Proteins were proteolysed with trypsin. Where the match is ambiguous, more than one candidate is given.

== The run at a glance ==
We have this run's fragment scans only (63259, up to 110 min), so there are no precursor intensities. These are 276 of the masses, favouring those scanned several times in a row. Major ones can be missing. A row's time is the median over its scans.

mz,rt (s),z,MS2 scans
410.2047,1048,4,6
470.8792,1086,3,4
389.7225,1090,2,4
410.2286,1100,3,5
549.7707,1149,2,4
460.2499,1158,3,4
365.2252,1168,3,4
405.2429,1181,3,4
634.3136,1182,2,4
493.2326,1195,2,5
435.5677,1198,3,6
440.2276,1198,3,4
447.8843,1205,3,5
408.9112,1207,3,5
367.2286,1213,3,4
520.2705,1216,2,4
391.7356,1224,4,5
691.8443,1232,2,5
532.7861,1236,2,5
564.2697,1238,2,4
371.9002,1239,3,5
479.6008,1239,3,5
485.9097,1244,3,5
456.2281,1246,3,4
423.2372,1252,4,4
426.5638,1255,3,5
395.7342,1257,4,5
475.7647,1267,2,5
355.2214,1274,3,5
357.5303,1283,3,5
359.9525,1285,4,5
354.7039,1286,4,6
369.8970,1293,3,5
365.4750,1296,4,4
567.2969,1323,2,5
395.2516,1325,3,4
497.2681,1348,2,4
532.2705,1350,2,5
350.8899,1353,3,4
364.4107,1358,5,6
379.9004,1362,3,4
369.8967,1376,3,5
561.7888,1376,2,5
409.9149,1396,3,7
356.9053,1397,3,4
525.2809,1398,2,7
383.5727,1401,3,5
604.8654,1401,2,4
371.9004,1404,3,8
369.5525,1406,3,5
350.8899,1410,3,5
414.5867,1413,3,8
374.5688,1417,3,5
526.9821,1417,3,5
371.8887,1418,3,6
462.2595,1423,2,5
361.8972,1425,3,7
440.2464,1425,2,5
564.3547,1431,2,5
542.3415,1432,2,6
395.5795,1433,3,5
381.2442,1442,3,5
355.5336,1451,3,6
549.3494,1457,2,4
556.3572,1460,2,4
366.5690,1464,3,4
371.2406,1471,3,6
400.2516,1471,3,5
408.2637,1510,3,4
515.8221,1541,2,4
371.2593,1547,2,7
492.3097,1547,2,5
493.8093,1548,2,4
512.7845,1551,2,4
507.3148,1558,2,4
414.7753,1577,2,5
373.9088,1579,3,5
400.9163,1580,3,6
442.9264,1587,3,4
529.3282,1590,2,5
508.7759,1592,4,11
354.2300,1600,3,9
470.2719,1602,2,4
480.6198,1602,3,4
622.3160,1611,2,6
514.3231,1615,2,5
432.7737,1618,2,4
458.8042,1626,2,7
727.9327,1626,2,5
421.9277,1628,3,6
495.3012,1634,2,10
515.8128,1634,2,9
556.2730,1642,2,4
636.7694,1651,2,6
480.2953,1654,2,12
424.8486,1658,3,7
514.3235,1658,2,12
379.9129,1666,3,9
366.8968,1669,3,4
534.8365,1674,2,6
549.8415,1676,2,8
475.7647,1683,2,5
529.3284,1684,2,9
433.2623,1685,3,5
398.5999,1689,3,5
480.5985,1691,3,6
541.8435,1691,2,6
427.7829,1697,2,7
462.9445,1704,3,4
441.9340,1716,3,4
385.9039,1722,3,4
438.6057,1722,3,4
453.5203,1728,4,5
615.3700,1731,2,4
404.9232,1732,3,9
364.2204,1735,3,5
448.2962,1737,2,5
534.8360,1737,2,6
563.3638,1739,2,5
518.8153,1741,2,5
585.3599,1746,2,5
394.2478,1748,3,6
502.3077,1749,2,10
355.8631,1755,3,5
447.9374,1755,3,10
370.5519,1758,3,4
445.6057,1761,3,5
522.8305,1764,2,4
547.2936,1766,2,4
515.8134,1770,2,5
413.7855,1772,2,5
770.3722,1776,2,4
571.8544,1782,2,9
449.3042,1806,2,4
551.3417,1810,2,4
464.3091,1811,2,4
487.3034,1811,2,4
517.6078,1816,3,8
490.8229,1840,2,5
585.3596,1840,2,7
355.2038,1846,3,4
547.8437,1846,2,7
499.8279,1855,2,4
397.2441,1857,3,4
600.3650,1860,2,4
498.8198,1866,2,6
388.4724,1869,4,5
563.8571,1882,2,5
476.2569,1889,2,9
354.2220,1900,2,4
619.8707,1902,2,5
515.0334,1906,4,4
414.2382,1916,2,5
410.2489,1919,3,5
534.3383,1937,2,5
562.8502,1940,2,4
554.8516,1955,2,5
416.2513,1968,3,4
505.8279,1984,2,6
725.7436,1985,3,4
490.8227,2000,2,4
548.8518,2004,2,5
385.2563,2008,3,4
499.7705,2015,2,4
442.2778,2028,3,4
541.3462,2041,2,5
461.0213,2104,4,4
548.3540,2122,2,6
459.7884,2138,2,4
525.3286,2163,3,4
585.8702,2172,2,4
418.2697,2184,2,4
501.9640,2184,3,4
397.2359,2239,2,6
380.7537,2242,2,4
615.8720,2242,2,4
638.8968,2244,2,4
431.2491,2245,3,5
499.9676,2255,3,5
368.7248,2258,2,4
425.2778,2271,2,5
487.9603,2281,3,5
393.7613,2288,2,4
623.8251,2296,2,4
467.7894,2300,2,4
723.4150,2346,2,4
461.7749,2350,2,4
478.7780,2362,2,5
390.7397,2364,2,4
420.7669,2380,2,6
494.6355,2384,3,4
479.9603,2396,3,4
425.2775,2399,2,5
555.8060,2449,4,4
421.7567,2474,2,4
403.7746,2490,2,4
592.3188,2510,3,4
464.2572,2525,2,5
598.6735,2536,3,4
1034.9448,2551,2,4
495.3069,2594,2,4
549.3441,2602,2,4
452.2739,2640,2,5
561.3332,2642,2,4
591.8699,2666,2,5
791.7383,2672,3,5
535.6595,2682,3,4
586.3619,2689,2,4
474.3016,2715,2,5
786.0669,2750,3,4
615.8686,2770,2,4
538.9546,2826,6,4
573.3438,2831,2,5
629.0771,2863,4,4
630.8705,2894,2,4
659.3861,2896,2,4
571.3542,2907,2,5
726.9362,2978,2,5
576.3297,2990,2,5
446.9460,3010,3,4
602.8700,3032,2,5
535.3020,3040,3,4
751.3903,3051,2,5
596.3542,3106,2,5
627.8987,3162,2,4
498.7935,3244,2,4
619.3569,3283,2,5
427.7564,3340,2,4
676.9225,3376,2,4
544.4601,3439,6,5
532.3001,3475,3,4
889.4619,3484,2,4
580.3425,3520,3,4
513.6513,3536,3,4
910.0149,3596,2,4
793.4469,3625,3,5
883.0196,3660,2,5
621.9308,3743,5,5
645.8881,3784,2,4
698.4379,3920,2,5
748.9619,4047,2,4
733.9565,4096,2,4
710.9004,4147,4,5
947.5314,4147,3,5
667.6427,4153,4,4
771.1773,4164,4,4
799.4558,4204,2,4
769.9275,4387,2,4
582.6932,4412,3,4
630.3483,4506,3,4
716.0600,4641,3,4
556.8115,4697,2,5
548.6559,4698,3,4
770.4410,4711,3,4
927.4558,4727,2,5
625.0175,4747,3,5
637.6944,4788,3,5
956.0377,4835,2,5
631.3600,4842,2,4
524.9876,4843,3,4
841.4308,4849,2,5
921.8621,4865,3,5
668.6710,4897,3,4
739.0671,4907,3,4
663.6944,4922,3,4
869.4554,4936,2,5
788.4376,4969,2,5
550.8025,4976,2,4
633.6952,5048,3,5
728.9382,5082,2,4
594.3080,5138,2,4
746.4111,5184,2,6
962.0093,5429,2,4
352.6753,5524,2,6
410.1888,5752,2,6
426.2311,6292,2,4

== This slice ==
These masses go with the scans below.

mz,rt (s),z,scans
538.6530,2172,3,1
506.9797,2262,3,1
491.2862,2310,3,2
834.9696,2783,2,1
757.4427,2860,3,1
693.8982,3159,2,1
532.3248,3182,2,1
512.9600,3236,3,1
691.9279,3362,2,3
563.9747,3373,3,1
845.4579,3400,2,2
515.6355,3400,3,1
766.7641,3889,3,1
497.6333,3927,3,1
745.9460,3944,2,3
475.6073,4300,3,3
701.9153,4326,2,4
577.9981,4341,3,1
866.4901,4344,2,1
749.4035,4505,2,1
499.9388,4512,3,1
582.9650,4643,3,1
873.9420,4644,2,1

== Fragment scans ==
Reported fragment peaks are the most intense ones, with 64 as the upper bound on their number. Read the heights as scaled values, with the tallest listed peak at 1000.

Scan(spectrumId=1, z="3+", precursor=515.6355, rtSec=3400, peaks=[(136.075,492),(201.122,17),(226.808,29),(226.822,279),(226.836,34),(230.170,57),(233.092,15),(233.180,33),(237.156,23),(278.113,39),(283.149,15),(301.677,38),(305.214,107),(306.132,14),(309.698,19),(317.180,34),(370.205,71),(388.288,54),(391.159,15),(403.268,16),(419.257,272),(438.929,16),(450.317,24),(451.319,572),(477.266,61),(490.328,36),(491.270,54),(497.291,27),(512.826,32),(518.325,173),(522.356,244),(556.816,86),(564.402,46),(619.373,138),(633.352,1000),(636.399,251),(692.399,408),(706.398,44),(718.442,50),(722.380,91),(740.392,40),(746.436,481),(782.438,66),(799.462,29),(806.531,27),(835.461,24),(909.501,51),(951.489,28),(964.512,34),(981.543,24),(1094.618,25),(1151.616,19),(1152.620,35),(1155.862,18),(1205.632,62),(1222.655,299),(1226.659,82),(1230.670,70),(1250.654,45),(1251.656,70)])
Marked peaks:
451.319: y(1)
522.356: y(2)
636.399: y(3)
799.462: y(4)
419.257: b(1)
518.325: b(2)
633.352: b(3)
746.436: b(4)
909.501: b(5)
619.373: y(3)-17
782.438: y(4)-17
490.328: a(2)
718.442: a(4)
278.113: int. YN
136.075: imm. Y
305.214: cleaved tag
Putative IDs:
- (+304.21)-NVDLYNAK(+304.21)	99%

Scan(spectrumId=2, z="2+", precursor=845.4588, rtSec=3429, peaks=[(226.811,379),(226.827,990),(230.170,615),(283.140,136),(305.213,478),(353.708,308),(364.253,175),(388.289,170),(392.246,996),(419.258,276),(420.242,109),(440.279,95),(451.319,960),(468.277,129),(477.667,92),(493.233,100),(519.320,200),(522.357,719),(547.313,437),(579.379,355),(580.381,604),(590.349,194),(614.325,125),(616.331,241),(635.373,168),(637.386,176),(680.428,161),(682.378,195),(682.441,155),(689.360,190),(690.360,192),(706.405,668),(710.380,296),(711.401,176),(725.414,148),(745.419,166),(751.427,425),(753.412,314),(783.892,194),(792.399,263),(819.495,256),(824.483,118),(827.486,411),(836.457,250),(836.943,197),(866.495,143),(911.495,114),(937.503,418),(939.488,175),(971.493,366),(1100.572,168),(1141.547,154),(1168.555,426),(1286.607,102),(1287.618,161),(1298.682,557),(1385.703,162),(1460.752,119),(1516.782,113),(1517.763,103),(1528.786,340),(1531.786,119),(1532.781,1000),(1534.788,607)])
Marked peaks:
451.319: y(1)
522.357: y(2)
637.386: y(3)
751.427: y(4)
937.503: y(5)
1100.572: y(6)
1298.682: y(8)
392.246: b(1)
590.349: b(3)
753.412: b(4)
939.488: b(5)
1168.555: b(7)
364.253: a(1)
725.414: a(4)
911.495: a(5)
836.457: precursor-18^2
836.943: precursor-17^2
305.213: cleaved tag
Putative IDs:
- (+304.21)-SPTYWNN(+0.98)AK(+304.21)	99%

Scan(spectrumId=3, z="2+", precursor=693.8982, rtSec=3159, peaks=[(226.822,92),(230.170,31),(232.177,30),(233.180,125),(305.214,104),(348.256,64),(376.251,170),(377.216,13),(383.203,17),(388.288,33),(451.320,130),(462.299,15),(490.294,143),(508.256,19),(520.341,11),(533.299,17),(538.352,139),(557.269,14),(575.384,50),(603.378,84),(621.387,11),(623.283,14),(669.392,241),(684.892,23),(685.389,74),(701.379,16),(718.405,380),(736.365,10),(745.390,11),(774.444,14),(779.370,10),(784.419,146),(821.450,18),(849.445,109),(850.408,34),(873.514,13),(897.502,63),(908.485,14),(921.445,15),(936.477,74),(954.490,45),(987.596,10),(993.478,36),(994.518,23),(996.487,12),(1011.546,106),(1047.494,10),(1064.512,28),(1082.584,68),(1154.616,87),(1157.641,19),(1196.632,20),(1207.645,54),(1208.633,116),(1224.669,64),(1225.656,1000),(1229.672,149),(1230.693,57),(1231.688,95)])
Marked peaks:
451.320: y(1)
538.352: y(2)
669.392: y(3)
784.419: y(4)
897.502: y(5)
1011.546: y(6)
376.251: b(1)
490.294: b(2)
603.378: b(3)
718.405: b(4)
849.445: b(5)
936.477: b(6)
520.341: y(2)-18
994.518: y(6)-17
701.379: b(4)-17
348.256: a(1)
462.299: a(2)
575.384: a(3)
821.450: a(5)
908.485: a(6)
684.892: precursor-18^2
685.389: precursor-17^2
305.214: cleaved tag
Putative IDs:
- (+304.21)-ANLDMSK(+304.21)	99%

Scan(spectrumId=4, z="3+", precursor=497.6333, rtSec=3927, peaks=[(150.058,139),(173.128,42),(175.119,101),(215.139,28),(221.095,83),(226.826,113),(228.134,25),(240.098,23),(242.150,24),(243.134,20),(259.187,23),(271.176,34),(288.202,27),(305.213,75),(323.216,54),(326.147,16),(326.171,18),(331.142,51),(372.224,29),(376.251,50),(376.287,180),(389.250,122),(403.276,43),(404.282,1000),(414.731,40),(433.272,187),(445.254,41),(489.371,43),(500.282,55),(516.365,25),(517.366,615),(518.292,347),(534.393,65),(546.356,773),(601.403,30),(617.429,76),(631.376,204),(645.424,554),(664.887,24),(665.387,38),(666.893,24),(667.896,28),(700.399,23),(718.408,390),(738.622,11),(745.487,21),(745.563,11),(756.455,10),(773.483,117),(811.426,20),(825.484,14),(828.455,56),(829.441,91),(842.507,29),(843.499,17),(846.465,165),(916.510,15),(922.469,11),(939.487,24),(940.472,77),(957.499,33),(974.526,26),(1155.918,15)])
Marked peaks:
175.119: y(1)
288.202: y(2)
389.250: y(3)
518.292: y(4)
631.376: y(5)
718.408: y(6)
846.465: y(7)
974.526: y(8)
404.282: b(1)
517.366: b(2)
645.424: b(3)
773.483: b(4)
271.176: y(2)-17
372.224: y(3)-17
500.282: y(4)-18
700.399: y(6)-18
828.455: y(7)-18
829.441: y(7)-17
414.731: y(7)-18^2
957.499: y(8)-17
756.455: b(4)-17
842.507: b(5)-18
376.287: a(1)
489.371: a(2)
617.429: a(3)
745.487: a(4)
215.139: int. TI
242.150: int. IQ
243.134: int. IE
305.213: cleaved tag
Putative IDs:
- (+304.21)-VIQQSIETIR	99%

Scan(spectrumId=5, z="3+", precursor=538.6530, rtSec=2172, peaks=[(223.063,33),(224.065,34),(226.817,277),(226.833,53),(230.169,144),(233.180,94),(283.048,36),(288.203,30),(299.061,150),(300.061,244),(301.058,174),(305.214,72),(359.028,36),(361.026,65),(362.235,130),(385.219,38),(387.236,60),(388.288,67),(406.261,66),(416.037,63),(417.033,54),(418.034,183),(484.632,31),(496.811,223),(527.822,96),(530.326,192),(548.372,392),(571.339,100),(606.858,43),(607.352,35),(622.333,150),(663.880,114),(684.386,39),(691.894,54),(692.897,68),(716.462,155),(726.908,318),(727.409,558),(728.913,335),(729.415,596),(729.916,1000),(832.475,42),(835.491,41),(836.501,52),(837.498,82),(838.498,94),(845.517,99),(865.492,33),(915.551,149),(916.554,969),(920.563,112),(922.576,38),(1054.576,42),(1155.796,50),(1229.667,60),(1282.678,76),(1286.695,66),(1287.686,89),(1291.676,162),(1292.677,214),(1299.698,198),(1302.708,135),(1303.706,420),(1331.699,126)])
Marked peaks:
288.203: y(2)
496.811: y(6)^2
406.261: b(1)
622.333: b(3)
527.822: b(4)^2
571.339: b(5)^2
606.858: b(6)^2
663.880: b(7)^2
385.219: y(3)-17
305.214: cleaved tag
Putative IDs:
- (+304.21)-TTDK(+304.21)SANLR	90%

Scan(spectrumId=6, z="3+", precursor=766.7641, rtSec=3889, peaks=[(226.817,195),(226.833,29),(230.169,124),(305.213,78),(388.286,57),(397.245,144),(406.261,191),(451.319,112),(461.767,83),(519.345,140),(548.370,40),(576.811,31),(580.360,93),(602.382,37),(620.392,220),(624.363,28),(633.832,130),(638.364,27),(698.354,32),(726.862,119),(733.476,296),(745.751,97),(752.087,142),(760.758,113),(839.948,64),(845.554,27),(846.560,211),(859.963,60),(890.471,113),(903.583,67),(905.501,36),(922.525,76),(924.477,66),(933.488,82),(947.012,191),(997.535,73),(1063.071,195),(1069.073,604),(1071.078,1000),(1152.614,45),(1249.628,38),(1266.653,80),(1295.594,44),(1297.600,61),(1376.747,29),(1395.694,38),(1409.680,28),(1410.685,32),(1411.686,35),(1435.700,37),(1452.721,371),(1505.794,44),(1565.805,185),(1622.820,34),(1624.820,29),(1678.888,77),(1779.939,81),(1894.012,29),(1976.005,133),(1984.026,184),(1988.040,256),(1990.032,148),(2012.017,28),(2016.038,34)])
Marked peaks:
451.319: y(1)
580.360: y(2)
397.245: y(4)^2
922.525: y(5)
461.767: y(5)^2
1152.614: y(7)
576.811: y(7)^2
1266.653: y(8)
633.832: y(8)^2
1395.694: y(9)
698.354: y(9)^2
1452.721: y(10)
726.862: y(10)^2
1565.805: y(11)
1678.888: y(12)
839.948: y(12)^2
1779.939: y(13)
890.471: y(13)^2
947.012: y(14)^2
406.261: b(1)
519.345: b(2)
620.392: b(3)
733.476: b(4)
846.560: b(5)
903.583: b(6)
1376.747: b(10)
1505.794: b(11)
859.963: b(13)^2
924.477: b(14)^2
905.501: y(5)-17
1249.628: y(8)-17
1435.700: y(10)-17
602.382: b(3)-18
760.758: precursor-18^3
305.213: cleaved tag
Putative IDs:
- (+304.21)-TLTLLGENTEEGREK(+304.21)	99%

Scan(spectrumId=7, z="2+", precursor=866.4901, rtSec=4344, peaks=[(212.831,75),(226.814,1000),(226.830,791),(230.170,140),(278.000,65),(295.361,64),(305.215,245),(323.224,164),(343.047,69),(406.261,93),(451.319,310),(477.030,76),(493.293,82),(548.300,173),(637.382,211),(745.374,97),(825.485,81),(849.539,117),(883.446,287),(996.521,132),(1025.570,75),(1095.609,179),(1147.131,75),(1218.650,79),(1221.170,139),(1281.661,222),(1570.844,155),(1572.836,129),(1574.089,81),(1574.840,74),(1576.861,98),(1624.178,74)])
Marked peaks:
451.319: y(1)
637.382: y(3)
849.539: y(5)
406.261: b(1)
493.293: b(2)
883.446: b(5)
996.521: b(6)
1281.661: b(9)
305.215: cleaved tag
Putative IDs:
- (+304.21)-TSFQDLVADK(+304.21)	99%

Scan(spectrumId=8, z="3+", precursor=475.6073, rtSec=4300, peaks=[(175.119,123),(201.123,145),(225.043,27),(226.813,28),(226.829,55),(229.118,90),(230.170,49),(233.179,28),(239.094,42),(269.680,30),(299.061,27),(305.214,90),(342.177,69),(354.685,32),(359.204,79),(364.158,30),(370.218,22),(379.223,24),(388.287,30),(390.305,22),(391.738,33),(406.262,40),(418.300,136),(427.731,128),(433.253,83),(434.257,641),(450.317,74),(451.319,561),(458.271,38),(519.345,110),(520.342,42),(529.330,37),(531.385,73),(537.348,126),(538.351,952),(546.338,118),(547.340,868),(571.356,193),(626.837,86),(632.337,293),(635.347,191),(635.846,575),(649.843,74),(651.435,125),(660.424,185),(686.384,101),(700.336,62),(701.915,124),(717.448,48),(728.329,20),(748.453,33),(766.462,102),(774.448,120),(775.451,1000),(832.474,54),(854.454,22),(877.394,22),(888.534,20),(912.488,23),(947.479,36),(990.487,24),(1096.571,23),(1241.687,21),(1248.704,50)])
Marked peaks:
175.119: y(1)
359.204: y(3)
458.271: y(4)
571.356: y(5)
686.384: y(6)
418.300: b(1)
531.385: b(2)
854.454: b(5)
342.177: y(3)-17
877.394: y(8)-17
990.487: y(9)-17
390.305: a(1)
305.214: cleaved tag
Putative IDs:
- (+304.21)-LLADDIVPSR and a sodium ion in place of a proton (+21.982 Da), position not fixed by the fragments	40%

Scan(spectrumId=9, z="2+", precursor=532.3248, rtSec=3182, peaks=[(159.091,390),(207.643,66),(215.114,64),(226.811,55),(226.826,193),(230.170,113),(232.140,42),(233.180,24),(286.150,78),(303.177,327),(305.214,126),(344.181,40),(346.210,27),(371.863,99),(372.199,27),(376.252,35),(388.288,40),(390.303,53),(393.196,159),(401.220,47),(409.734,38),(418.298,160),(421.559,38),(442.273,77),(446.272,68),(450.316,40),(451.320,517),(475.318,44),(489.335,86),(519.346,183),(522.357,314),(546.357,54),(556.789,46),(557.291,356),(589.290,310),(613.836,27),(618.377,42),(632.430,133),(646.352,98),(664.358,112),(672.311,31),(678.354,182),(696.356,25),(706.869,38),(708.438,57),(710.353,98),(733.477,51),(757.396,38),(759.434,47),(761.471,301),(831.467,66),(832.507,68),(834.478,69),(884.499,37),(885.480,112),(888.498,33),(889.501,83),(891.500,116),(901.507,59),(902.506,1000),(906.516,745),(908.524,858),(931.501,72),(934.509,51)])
Marked peaks:
232.140: y(2)
303.177: y(3)
646.352: y(6)
418.298: b(1)
519.346: b(2)
632.430: b(3)
761.471: b(4)
832.507: b(5)
215.114: y(2)-17
286.150: y(3)-17
390.303: a(1)
733.477: a(4)
305.214: cleaved tag
Putative IDs:
- (+304.21)-LTLEAGR	95%

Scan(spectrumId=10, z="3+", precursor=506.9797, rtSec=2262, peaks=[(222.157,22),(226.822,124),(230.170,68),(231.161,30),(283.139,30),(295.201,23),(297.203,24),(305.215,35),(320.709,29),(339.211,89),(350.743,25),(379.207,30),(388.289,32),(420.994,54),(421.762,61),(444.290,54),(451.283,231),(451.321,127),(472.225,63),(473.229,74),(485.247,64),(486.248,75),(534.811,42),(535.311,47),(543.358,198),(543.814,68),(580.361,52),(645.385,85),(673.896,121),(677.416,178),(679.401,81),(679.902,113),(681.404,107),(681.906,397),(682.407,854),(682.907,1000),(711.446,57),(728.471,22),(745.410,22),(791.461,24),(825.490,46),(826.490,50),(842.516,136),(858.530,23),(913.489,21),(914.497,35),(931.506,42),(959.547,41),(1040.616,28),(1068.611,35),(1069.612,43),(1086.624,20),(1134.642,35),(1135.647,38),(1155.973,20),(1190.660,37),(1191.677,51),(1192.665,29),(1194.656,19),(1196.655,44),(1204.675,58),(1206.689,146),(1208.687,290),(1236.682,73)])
Marked peaks:
451.321: y(1)
580.361: y(2)
677.416: y(3)
339.211: y(3)^2
791.461: y(4)
959.547: y(6)
231.161: b(1)^2
728.471: b(4)
842.516: b(5)
421.762: b(5)^2
1068.611: b(7)
534.811: b(7)^2
543.358: b(2)-17
320.709: b(3)-17^2
711.446: b(4)-17
825.490: b(5)-17
1040.616: a(7)
305.215: cleaved tag
535.311: b(7)^2 isotope
1069.612: b(7) isotope
Putative IDs:
- (+304.21)-RVPANPEK(+304.21)	99%

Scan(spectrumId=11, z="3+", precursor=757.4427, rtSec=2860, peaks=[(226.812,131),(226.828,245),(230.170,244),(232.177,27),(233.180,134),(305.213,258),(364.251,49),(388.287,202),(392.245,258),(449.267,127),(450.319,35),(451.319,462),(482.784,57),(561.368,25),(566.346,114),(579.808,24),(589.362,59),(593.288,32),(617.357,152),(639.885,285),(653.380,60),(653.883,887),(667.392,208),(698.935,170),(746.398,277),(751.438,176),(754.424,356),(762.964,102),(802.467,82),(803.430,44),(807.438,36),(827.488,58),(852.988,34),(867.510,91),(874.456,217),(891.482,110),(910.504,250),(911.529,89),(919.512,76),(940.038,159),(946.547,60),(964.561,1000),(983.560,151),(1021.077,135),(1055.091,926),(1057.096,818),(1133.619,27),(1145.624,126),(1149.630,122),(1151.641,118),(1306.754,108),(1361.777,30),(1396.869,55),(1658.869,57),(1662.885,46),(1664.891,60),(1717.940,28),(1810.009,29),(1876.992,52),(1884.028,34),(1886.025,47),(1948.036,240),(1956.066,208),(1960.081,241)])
Marked peaks:
451.319: y(1)
566.346: y(2)
667.392: y(3)
754.424: y(4)
867.510: y(5)
964.561: y(6)
482.784: y(6)^2
1396.869: y(7)
698.935: y(7)^2
762.964: y(8)^2
827.488: y(9)^2
911.529: y(11)^2
940.038: y(12)^2
392.245: b(1)
449.267: b(2)
617.357: b(4)
746.398: b(5)
874.456: b(6)
1306.754: b(7)
653.883: b(7)^2
802.467: b(10)^2
852.988: b(11)^2
910.504: b(12)^2
946.547: y(6)-18
364.251: a(1)
589.362: a(4)
751.438: precursor-18^3
561.368: int. QK(+304.21)
305.213: cleaved tag
Putative IDs:
- (+304.21)-SGPAEQK(+304.21)PLSTDK(+304.21)	99%

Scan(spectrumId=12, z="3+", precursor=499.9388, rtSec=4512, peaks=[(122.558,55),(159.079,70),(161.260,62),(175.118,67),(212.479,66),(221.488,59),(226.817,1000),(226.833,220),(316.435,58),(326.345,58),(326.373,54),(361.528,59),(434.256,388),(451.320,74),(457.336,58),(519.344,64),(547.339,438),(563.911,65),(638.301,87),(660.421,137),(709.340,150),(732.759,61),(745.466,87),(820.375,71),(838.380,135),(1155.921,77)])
Marked peaks:
175.118: y(1)
638.301: y(4)
709.340: y(5)
838.380: y(6)
434.256: b(1)
547.339: b(2)
660.421: b(3)
820.375: y(6)-18
519.344: a(2)
Putative IDs:
- (+304.21)-ELLEANWYR	99%

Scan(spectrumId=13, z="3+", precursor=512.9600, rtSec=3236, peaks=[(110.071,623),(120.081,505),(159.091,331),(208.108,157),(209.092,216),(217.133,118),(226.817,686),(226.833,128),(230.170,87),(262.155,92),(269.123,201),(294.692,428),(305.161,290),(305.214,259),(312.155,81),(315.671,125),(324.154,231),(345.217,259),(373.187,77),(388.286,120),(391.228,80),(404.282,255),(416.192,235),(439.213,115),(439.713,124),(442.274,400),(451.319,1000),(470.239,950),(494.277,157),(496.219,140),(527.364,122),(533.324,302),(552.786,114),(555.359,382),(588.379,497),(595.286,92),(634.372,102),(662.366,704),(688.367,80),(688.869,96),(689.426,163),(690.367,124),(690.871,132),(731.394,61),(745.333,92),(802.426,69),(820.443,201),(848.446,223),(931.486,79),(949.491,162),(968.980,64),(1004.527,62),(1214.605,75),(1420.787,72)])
Marked peaks:
451.319: y(1)
588.379: y(2)
294.692: y(2)^2
689.426: y(3)
345.217: y(3)^2
404.282: b(1)
533.324: b(2)
662.366: b(3)
848.446: b(4)
949.491: b(5)
931.486: b(5)-18
634.372: a(3)
110.071: imm. H
159.091: imm. W
305.214: cleaved tag
Putative IDs:
- (+304.21)-VEEWTHK(+304.21)	99%

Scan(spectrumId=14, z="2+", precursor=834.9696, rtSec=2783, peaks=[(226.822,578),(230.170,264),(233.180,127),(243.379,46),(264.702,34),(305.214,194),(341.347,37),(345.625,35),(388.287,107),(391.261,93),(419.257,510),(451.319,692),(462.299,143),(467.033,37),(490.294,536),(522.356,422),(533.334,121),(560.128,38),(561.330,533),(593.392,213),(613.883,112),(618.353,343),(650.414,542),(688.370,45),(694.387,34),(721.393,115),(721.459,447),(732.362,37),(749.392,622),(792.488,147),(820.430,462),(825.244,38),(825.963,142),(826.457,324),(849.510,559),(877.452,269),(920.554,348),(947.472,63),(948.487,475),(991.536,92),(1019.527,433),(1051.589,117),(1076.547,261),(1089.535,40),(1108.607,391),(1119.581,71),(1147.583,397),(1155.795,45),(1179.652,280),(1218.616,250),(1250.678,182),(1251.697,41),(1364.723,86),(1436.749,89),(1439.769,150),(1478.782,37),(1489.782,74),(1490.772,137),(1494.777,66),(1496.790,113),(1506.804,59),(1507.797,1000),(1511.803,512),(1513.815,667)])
Marked peaks:
451.319: y(1)
522.356: y(2)
593.392: y(3)
650.414: y(4)
792.488: y(6)
849.510: y(7)
920.554: y(8)
1051.589: y(9)
1108.607: y(10)
1179.652: y(11)
1250.678: y(12)
419.257: b(1)
490.294: b(2)
561.330: b(3)
618.353: b(4)
749.392: b(5)
820.430: b(6)
877.452: b(7)
948.487: b(8)
1019.527: b(9)
1076.547: b(10)
1147.583: b(11)
1218.616: b(12)
732.362: b(5)-17
391.261: a(1)
462.299: a(2)
533.334: a(3)
721.393: a(5)
991.536: a(9)
1119.581: a(11)
825.963: precursor-18^2
826.457: precursor-17^2
305.214: cleaved tag
Putative IDs:
- (+304.21)-NAAGMAGAAGAAK(+304.21)	99%

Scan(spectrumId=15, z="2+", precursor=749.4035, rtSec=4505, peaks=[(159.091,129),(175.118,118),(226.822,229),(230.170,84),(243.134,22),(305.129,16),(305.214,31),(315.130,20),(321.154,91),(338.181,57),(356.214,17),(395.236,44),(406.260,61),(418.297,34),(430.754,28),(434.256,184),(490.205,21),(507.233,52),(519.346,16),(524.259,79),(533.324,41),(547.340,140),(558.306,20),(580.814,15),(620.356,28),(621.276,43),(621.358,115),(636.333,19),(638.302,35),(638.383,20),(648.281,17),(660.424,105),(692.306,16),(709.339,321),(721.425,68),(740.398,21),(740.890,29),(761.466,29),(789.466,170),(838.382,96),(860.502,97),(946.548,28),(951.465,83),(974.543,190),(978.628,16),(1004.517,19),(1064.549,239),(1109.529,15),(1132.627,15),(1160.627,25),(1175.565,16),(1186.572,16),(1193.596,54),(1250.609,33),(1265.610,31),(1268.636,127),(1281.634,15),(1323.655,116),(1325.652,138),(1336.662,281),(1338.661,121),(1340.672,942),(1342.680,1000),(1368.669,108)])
Same neutral mass as scan 12, at another charge and at about the same time. Recurring here: scan 12's b(1), b(2), b(3), y(1), y(4), y(5) and y(6).
Marked peaks:
175.118: y(1)
338.181: y(2)
524.259: y(3)
638.302: y(4)
709.339: y(5)
838.382: y(6)
951.465: y(7)
1064.549: y(8)
434.256: b(1)
547.340: b(2)
660.424: b(3)
789.466: b(4)
860.502: b(5)
974.543: b(6)
1160.627: b(7)
321.154: y(2)-17
507.233: y(3)-17
621.276: y(4)-17
406.260: a(1)
519.346: a(2)
761.466: a(4)
946.548: a(6)
1132.627: a(7)
740.398: precursor-18^2
740.890: precursor-17^2
315.130: int. EAN
356.214: int. LLE
159.091: imm. W
305.214: cleaved tag
Putative IDs:
- (+304.21)-ELLEANWYR	99%

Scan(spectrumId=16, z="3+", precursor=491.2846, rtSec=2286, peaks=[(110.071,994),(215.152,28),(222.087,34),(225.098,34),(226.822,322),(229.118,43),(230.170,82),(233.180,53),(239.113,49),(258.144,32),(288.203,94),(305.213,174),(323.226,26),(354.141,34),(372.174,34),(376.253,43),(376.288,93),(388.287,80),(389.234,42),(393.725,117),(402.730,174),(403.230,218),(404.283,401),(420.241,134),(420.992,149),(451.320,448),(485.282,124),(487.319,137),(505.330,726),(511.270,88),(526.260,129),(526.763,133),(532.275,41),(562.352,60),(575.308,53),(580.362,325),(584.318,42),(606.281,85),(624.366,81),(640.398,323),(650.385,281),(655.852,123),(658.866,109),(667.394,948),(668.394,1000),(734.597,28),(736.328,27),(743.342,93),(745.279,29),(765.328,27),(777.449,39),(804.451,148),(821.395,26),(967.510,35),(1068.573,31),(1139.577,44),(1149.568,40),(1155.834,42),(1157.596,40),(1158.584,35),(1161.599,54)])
Marked peaks:
451.320: y(1)
580.362: y(2)
667.394: y(3)
804.451: y(4)
402.730: y(4)^2
967.510: y(5)
1068.573: y(6)
404.283: b(1)
505.330: b(2)
668.394: b(3)
403.230: b(4)^2
511.270: b(6)^2
562.352: y(2)-18
393.725: y(4)-18^2
487.319: b(2)-18
650.385: b(3)-18
376.288: a(1)
640.398: a(3)
485.282: precursor-18^3
225.098: int. HS
354.141: int. HSE
110.071: imm. H
305.213: cleaved tag
Putative IDs:
- (+304.21)-VTYHSEK(+304.21)	99%

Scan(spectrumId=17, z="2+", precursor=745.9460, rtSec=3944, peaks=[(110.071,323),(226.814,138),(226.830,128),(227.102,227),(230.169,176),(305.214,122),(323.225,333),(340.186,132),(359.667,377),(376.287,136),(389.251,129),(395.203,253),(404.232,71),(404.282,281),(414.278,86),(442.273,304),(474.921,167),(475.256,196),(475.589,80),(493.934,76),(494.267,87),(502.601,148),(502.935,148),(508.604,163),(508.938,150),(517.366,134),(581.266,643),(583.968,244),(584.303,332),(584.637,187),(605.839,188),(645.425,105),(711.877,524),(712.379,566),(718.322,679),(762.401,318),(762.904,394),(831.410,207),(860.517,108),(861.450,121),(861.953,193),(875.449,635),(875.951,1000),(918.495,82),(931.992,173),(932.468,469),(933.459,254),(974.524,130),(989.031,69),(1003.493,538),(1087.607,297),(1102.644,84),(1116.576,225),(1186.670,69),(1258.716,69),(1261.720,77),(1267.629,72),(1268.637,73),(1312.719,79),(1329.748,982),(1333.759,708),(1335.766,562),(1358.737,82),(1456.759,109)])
The same neutral mass as scan 4, at another charge and at about the same time. The peaks in common include scan 4's b(1), b(2), b(3), y(3) and y(8).
Marked peaks:
389.251: y(3)
974.524: y(8)
1087.607: y(9)
404.282: b(1)
517.366: b(2)
645.425: b(3)
860.517: b(5)
1102.644: b(7)
1186.670: b(8)-17
376.287: a(1)
305.214: cleaved tag
Putative IDs:
- (+304.21)-VIQQSIETIR	90%

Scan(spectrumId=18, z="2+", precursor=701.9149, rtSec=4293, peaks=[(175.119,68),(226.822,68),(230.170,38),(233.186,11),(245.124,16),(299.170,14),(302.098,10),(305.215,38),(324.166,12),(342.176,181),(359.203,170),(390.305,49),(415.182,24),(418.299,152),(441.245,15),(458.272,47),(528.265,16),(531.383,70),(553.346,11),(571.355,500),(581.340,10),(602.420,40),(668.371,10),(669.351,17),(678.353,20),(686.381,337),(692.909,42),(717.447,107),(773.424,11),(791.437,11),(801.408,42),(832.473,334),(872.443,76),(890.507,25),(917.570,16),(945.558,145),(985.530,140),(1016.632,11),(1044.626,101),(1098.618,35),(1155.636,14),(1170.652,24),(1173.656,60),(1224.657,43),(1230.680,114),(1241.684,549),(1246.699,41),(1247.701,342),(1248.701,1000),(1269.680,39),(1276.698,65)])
Marked peaks:
175.119: y(1)
359.203: y(3)
458.272: y(4)
571.355: y(5)
686.381: y(6)
801.408: y(7)
872.443: y(8)
985.530: y(9)
418.299: b(1)
531.383: b(2)
602.420: b(3)
717.447: b(4)
832.473: b(5)
945.558: b(6)
1044.626: b(7)
245.124: y(2)-17
342.176: y(3)-17
441.245: y(4)-17
553.346: y(5)-18
668.371: y(6)-18
669.351: y(6)-17
390.305: a(1)
1016.632: a(7)
692.909: precursor-18^2
302.098: int. ADD
415.182: int. LADD
305.215: cleaved tag
Putative IDs:
- (+304.21)-LLADDIVPSR	99%

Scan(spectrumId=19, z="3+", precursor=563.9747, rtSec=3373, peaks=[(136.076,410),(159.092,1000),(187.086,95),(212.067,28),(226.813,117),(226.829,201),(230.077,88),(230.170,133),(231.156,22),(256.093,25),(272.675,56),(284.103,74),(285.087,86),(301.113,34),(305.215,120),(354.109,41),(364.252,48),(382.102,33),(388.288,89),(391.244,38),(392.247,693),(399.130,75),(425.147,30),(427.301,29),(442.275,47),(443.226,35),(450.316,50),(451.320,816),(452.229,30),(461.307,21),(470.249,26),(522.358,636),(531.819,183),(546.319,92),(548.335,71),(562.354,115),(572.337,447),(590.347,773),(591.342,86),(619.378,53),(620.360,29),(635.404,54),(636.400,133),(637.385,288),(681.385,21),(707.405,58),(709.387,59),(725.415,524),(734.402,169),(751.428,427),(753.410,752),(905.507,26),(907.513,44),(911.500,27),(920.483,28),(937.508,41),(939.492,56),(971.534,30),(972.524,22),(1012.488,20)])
Same neutral mass as scan 2, in a different charge state. Recurring here: that scan's b(3), b(4), b(5), y(1), y(2), y(3), y(4) and y(5).
Marked peaks:
451.320: y(1)
522.358: y(2)
637.385: y(3)
751.428: y(4)
937.508: y(5)
392.247: b(1)
590.347: b(3)
753.410: b(4)
939.492: b(5)
619.378: y(3)-18
620.360: y(3)-17
734.402: y(4)-17
920.483: y(5)-17
572.337: b(3)-18
364.252: a(1)
461.307: a(2)
562.354: a(3)
725.415: a(4)
911.500: a(5)
230.077: int. NN(+0.98)
301.113: int. NN(+0.98)A
136.076: imm. Y
159.092: imm. W
305.215: cleaved tag
Putative IDs:
- (+304.21)-SPTYWNN(+0.98)AK(+304.21)	85%
- (+304.21)-SPTYWN(+0.98)NAK(+304.21)	10%

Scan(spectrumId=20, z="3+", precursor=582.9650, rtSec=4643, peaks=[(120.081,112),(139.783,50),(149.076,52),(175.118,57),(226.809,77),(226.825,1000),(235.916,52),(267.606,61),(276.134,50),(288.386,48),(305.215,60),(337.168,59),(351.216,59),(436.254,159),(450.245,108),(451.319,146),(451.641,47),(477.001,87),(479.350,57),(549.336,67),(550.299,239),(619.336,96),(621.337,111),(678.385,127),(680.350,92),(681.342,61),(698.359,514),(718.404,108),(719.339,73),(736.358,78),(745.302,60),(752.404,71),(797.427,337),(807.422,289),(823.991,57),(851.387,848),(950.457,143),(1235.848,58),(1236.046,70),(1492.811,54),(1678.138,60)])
Marked peaks:
175.118: y(1)
450.245: y(3)
698.359: y(5)
797.427: y(6)
436.254: b(1)
550.299: b(2)
621.337: b(3)
736.358: b(4)
851.387: b(5)
950.457: b(6)
680.350: y(5)-18
681.342: y(5)-17
719.339: b(4)-17
276.134: int. FQ
120.081: imm. F
305.215: cleaved tag
Putative IDs:
- (+304.21)-MNADDVVFTFQR	99%

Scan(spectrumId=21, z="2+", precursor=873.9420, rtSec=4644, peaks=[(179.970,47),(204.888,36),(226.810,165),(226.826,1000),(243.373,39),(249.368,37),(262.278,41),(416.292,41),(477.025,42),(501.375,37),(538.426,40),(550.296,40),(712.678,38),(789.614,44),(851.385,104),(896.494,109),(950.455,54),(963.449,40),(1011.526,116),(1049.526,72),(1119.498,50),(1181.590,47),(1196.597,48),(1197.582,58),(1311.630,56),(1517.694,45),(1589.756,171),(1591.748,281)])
Same neutral mass as scan 20, in a different charge state and at about the same time. Shared peaks include that scan's b(2), b(5) and b(6).
Marked peaks:
896.494: y(7)
1011.526: y(8)
1197.582: y(10)
1311.630: y(11)
550.296: b(2)
851.385: b(5)
950.455: b(6)
1049.526: b(7)
1196.597: b(8)
Putative IDs:
- (+304.21)-MNADDVVFTFQR	99%

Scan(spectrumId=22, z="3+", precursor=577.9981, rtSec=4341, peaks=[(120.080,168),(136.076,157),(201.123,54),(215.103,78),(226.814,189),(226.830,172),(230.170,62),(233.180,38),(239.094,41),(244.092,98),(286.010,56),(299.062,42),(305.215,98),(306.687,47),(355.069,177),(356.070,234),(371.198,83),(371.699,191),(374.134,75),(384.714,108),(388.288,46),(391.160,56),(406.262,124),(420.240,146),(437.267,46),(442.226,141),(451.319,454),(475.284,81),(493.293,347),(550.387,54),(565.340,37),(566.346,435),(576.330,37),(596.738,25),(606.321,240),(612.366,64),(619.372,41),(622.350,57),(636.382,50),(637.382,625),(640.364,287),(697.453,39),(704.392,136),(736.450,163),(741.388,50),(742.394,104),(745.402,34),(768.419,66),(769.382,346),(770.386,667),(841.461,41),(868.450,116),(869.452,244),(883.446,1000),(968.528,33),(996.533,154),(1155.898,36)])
Same neutral mass as scan 7, in a different charge state and at about the same time. The peaks in common include that scan's b(1), b(2), b(5), b(6), y(1) and y(3).
Marked peaks:
451.319: y(1)
566.346: y(2)
637.382: y(3)
736.450: y(4)
406.262: b(1)
493.293: b(2)
640.364: b(3)
768.419: b(4)
883.446: b(5)
996.533: b(6)
619.372: y(3)-18
475.284: b(2)-18
622.350: b(3)-18
612.366: a(3)
968.528: a(6)
244.092: int. QD
391.160: int. FQD
120.080: imm. F
305.215: cleaved tag
Putative IDs:
- (+304.21)-TSFQDLVADK(+304.21)	99%

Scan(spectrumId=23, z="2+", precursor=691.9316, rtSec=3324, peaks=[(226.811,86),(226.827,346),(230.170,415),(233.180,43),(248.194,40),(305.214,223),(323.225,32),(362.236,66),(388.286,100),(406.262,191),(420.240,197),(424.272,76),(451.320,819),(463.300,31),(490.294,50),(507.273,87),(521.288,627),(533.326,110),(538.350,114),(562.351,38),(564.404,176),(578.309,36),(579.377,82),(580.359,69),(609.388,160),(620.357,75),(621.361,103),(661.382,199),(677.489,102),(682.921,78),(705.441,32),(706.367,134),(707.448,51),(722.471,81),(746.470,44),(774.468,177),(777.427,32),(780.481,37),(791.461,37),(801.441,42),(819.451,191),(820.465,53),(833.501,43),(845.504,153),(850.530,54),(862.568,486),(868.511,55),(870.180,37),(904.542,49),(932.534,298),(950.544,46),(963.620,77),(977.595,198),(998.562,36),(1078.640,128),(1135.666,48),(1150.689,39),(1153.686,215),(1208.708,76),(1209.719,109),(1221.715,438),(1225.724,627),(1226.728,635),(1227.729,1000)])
Marked peaks:
451.320: y(1)
538.350: y(2)
609.388: y(3)
722.471: y(4)
850.530: y(5)
963.620: y(6)
420.240: b(1)
533.326: b(2)
661.382: b(3)
774.468: b(4)
845.504: b(5)
932.534: b(6)
705.441: y(4)-17
833.501: y(5)-17
746.470: a(4)
904.542: a(6)
682.921: precursor-18^2
305.214: cleaved tag
Putative IDs:
- (+304.21)-DIQIASK(+304.21)	90%

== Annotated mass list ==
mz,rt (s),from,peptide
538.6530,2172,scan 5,(+304.21)-TTDK(+304.21)SANLR
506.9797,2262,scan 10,(+304.21)-RVPANPEK(+304.21)
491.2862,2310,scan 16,(+304.21)-VTYHSEK(+304.21)
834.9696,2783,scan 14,(+304.21)-NAAGMAGAAGAAK(+304.21)
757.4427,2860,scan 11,(+304.21)-SGPAEQK(+304.21)PLSTDK(+304.21)
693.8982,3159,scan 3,(+304.21)-ANLDMSK(+304.21)
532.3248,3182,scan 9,(+304.21)-LTLEAGR
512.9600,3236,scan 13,(+304.21)-VEEWTHK(+304.21)
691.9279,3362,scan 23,(+304.21)-DIQIASK(+304.21)
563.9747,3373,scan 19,(+304.21)-SPTYWNN(+0.98)AK(+304.21) (site uncertain)
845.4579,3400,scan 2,(+304.21)-SPTYWNN(+0.98)AK(+304.21)
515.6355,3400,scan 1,(+304.21)-NVDLYNAK(+304.21)
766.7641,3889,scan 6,(+304.21)-TLTLLGENTEEGREK(+304.21)
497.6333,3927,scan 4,(+304.21)-VIQQSIETIR
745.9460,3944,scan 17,(+304.21)-VIQQSIETIR
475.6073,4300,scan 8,"(+304.21)-LLADDIVPSR, carrying a sodium ion in place of a proton (+21.982 Da) at an undetermined site (only a guess)"
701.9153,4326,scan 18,(+304.21)-LLADDIVPSR
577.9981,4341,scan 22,(+304.21)-TSFQDLVADK(+304.21)
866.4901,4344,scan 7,(+304.21)-TSFQDLVADK(+304.21)
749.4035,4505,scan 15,(+304.21)-ELLEANWYR
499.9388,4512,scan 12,(+304.21)-ELLEANWYR
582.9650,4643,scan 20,(+304.21)-MNADDVVFTFQR
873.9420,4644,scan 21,(+304.21)-MNADDVVFTFQR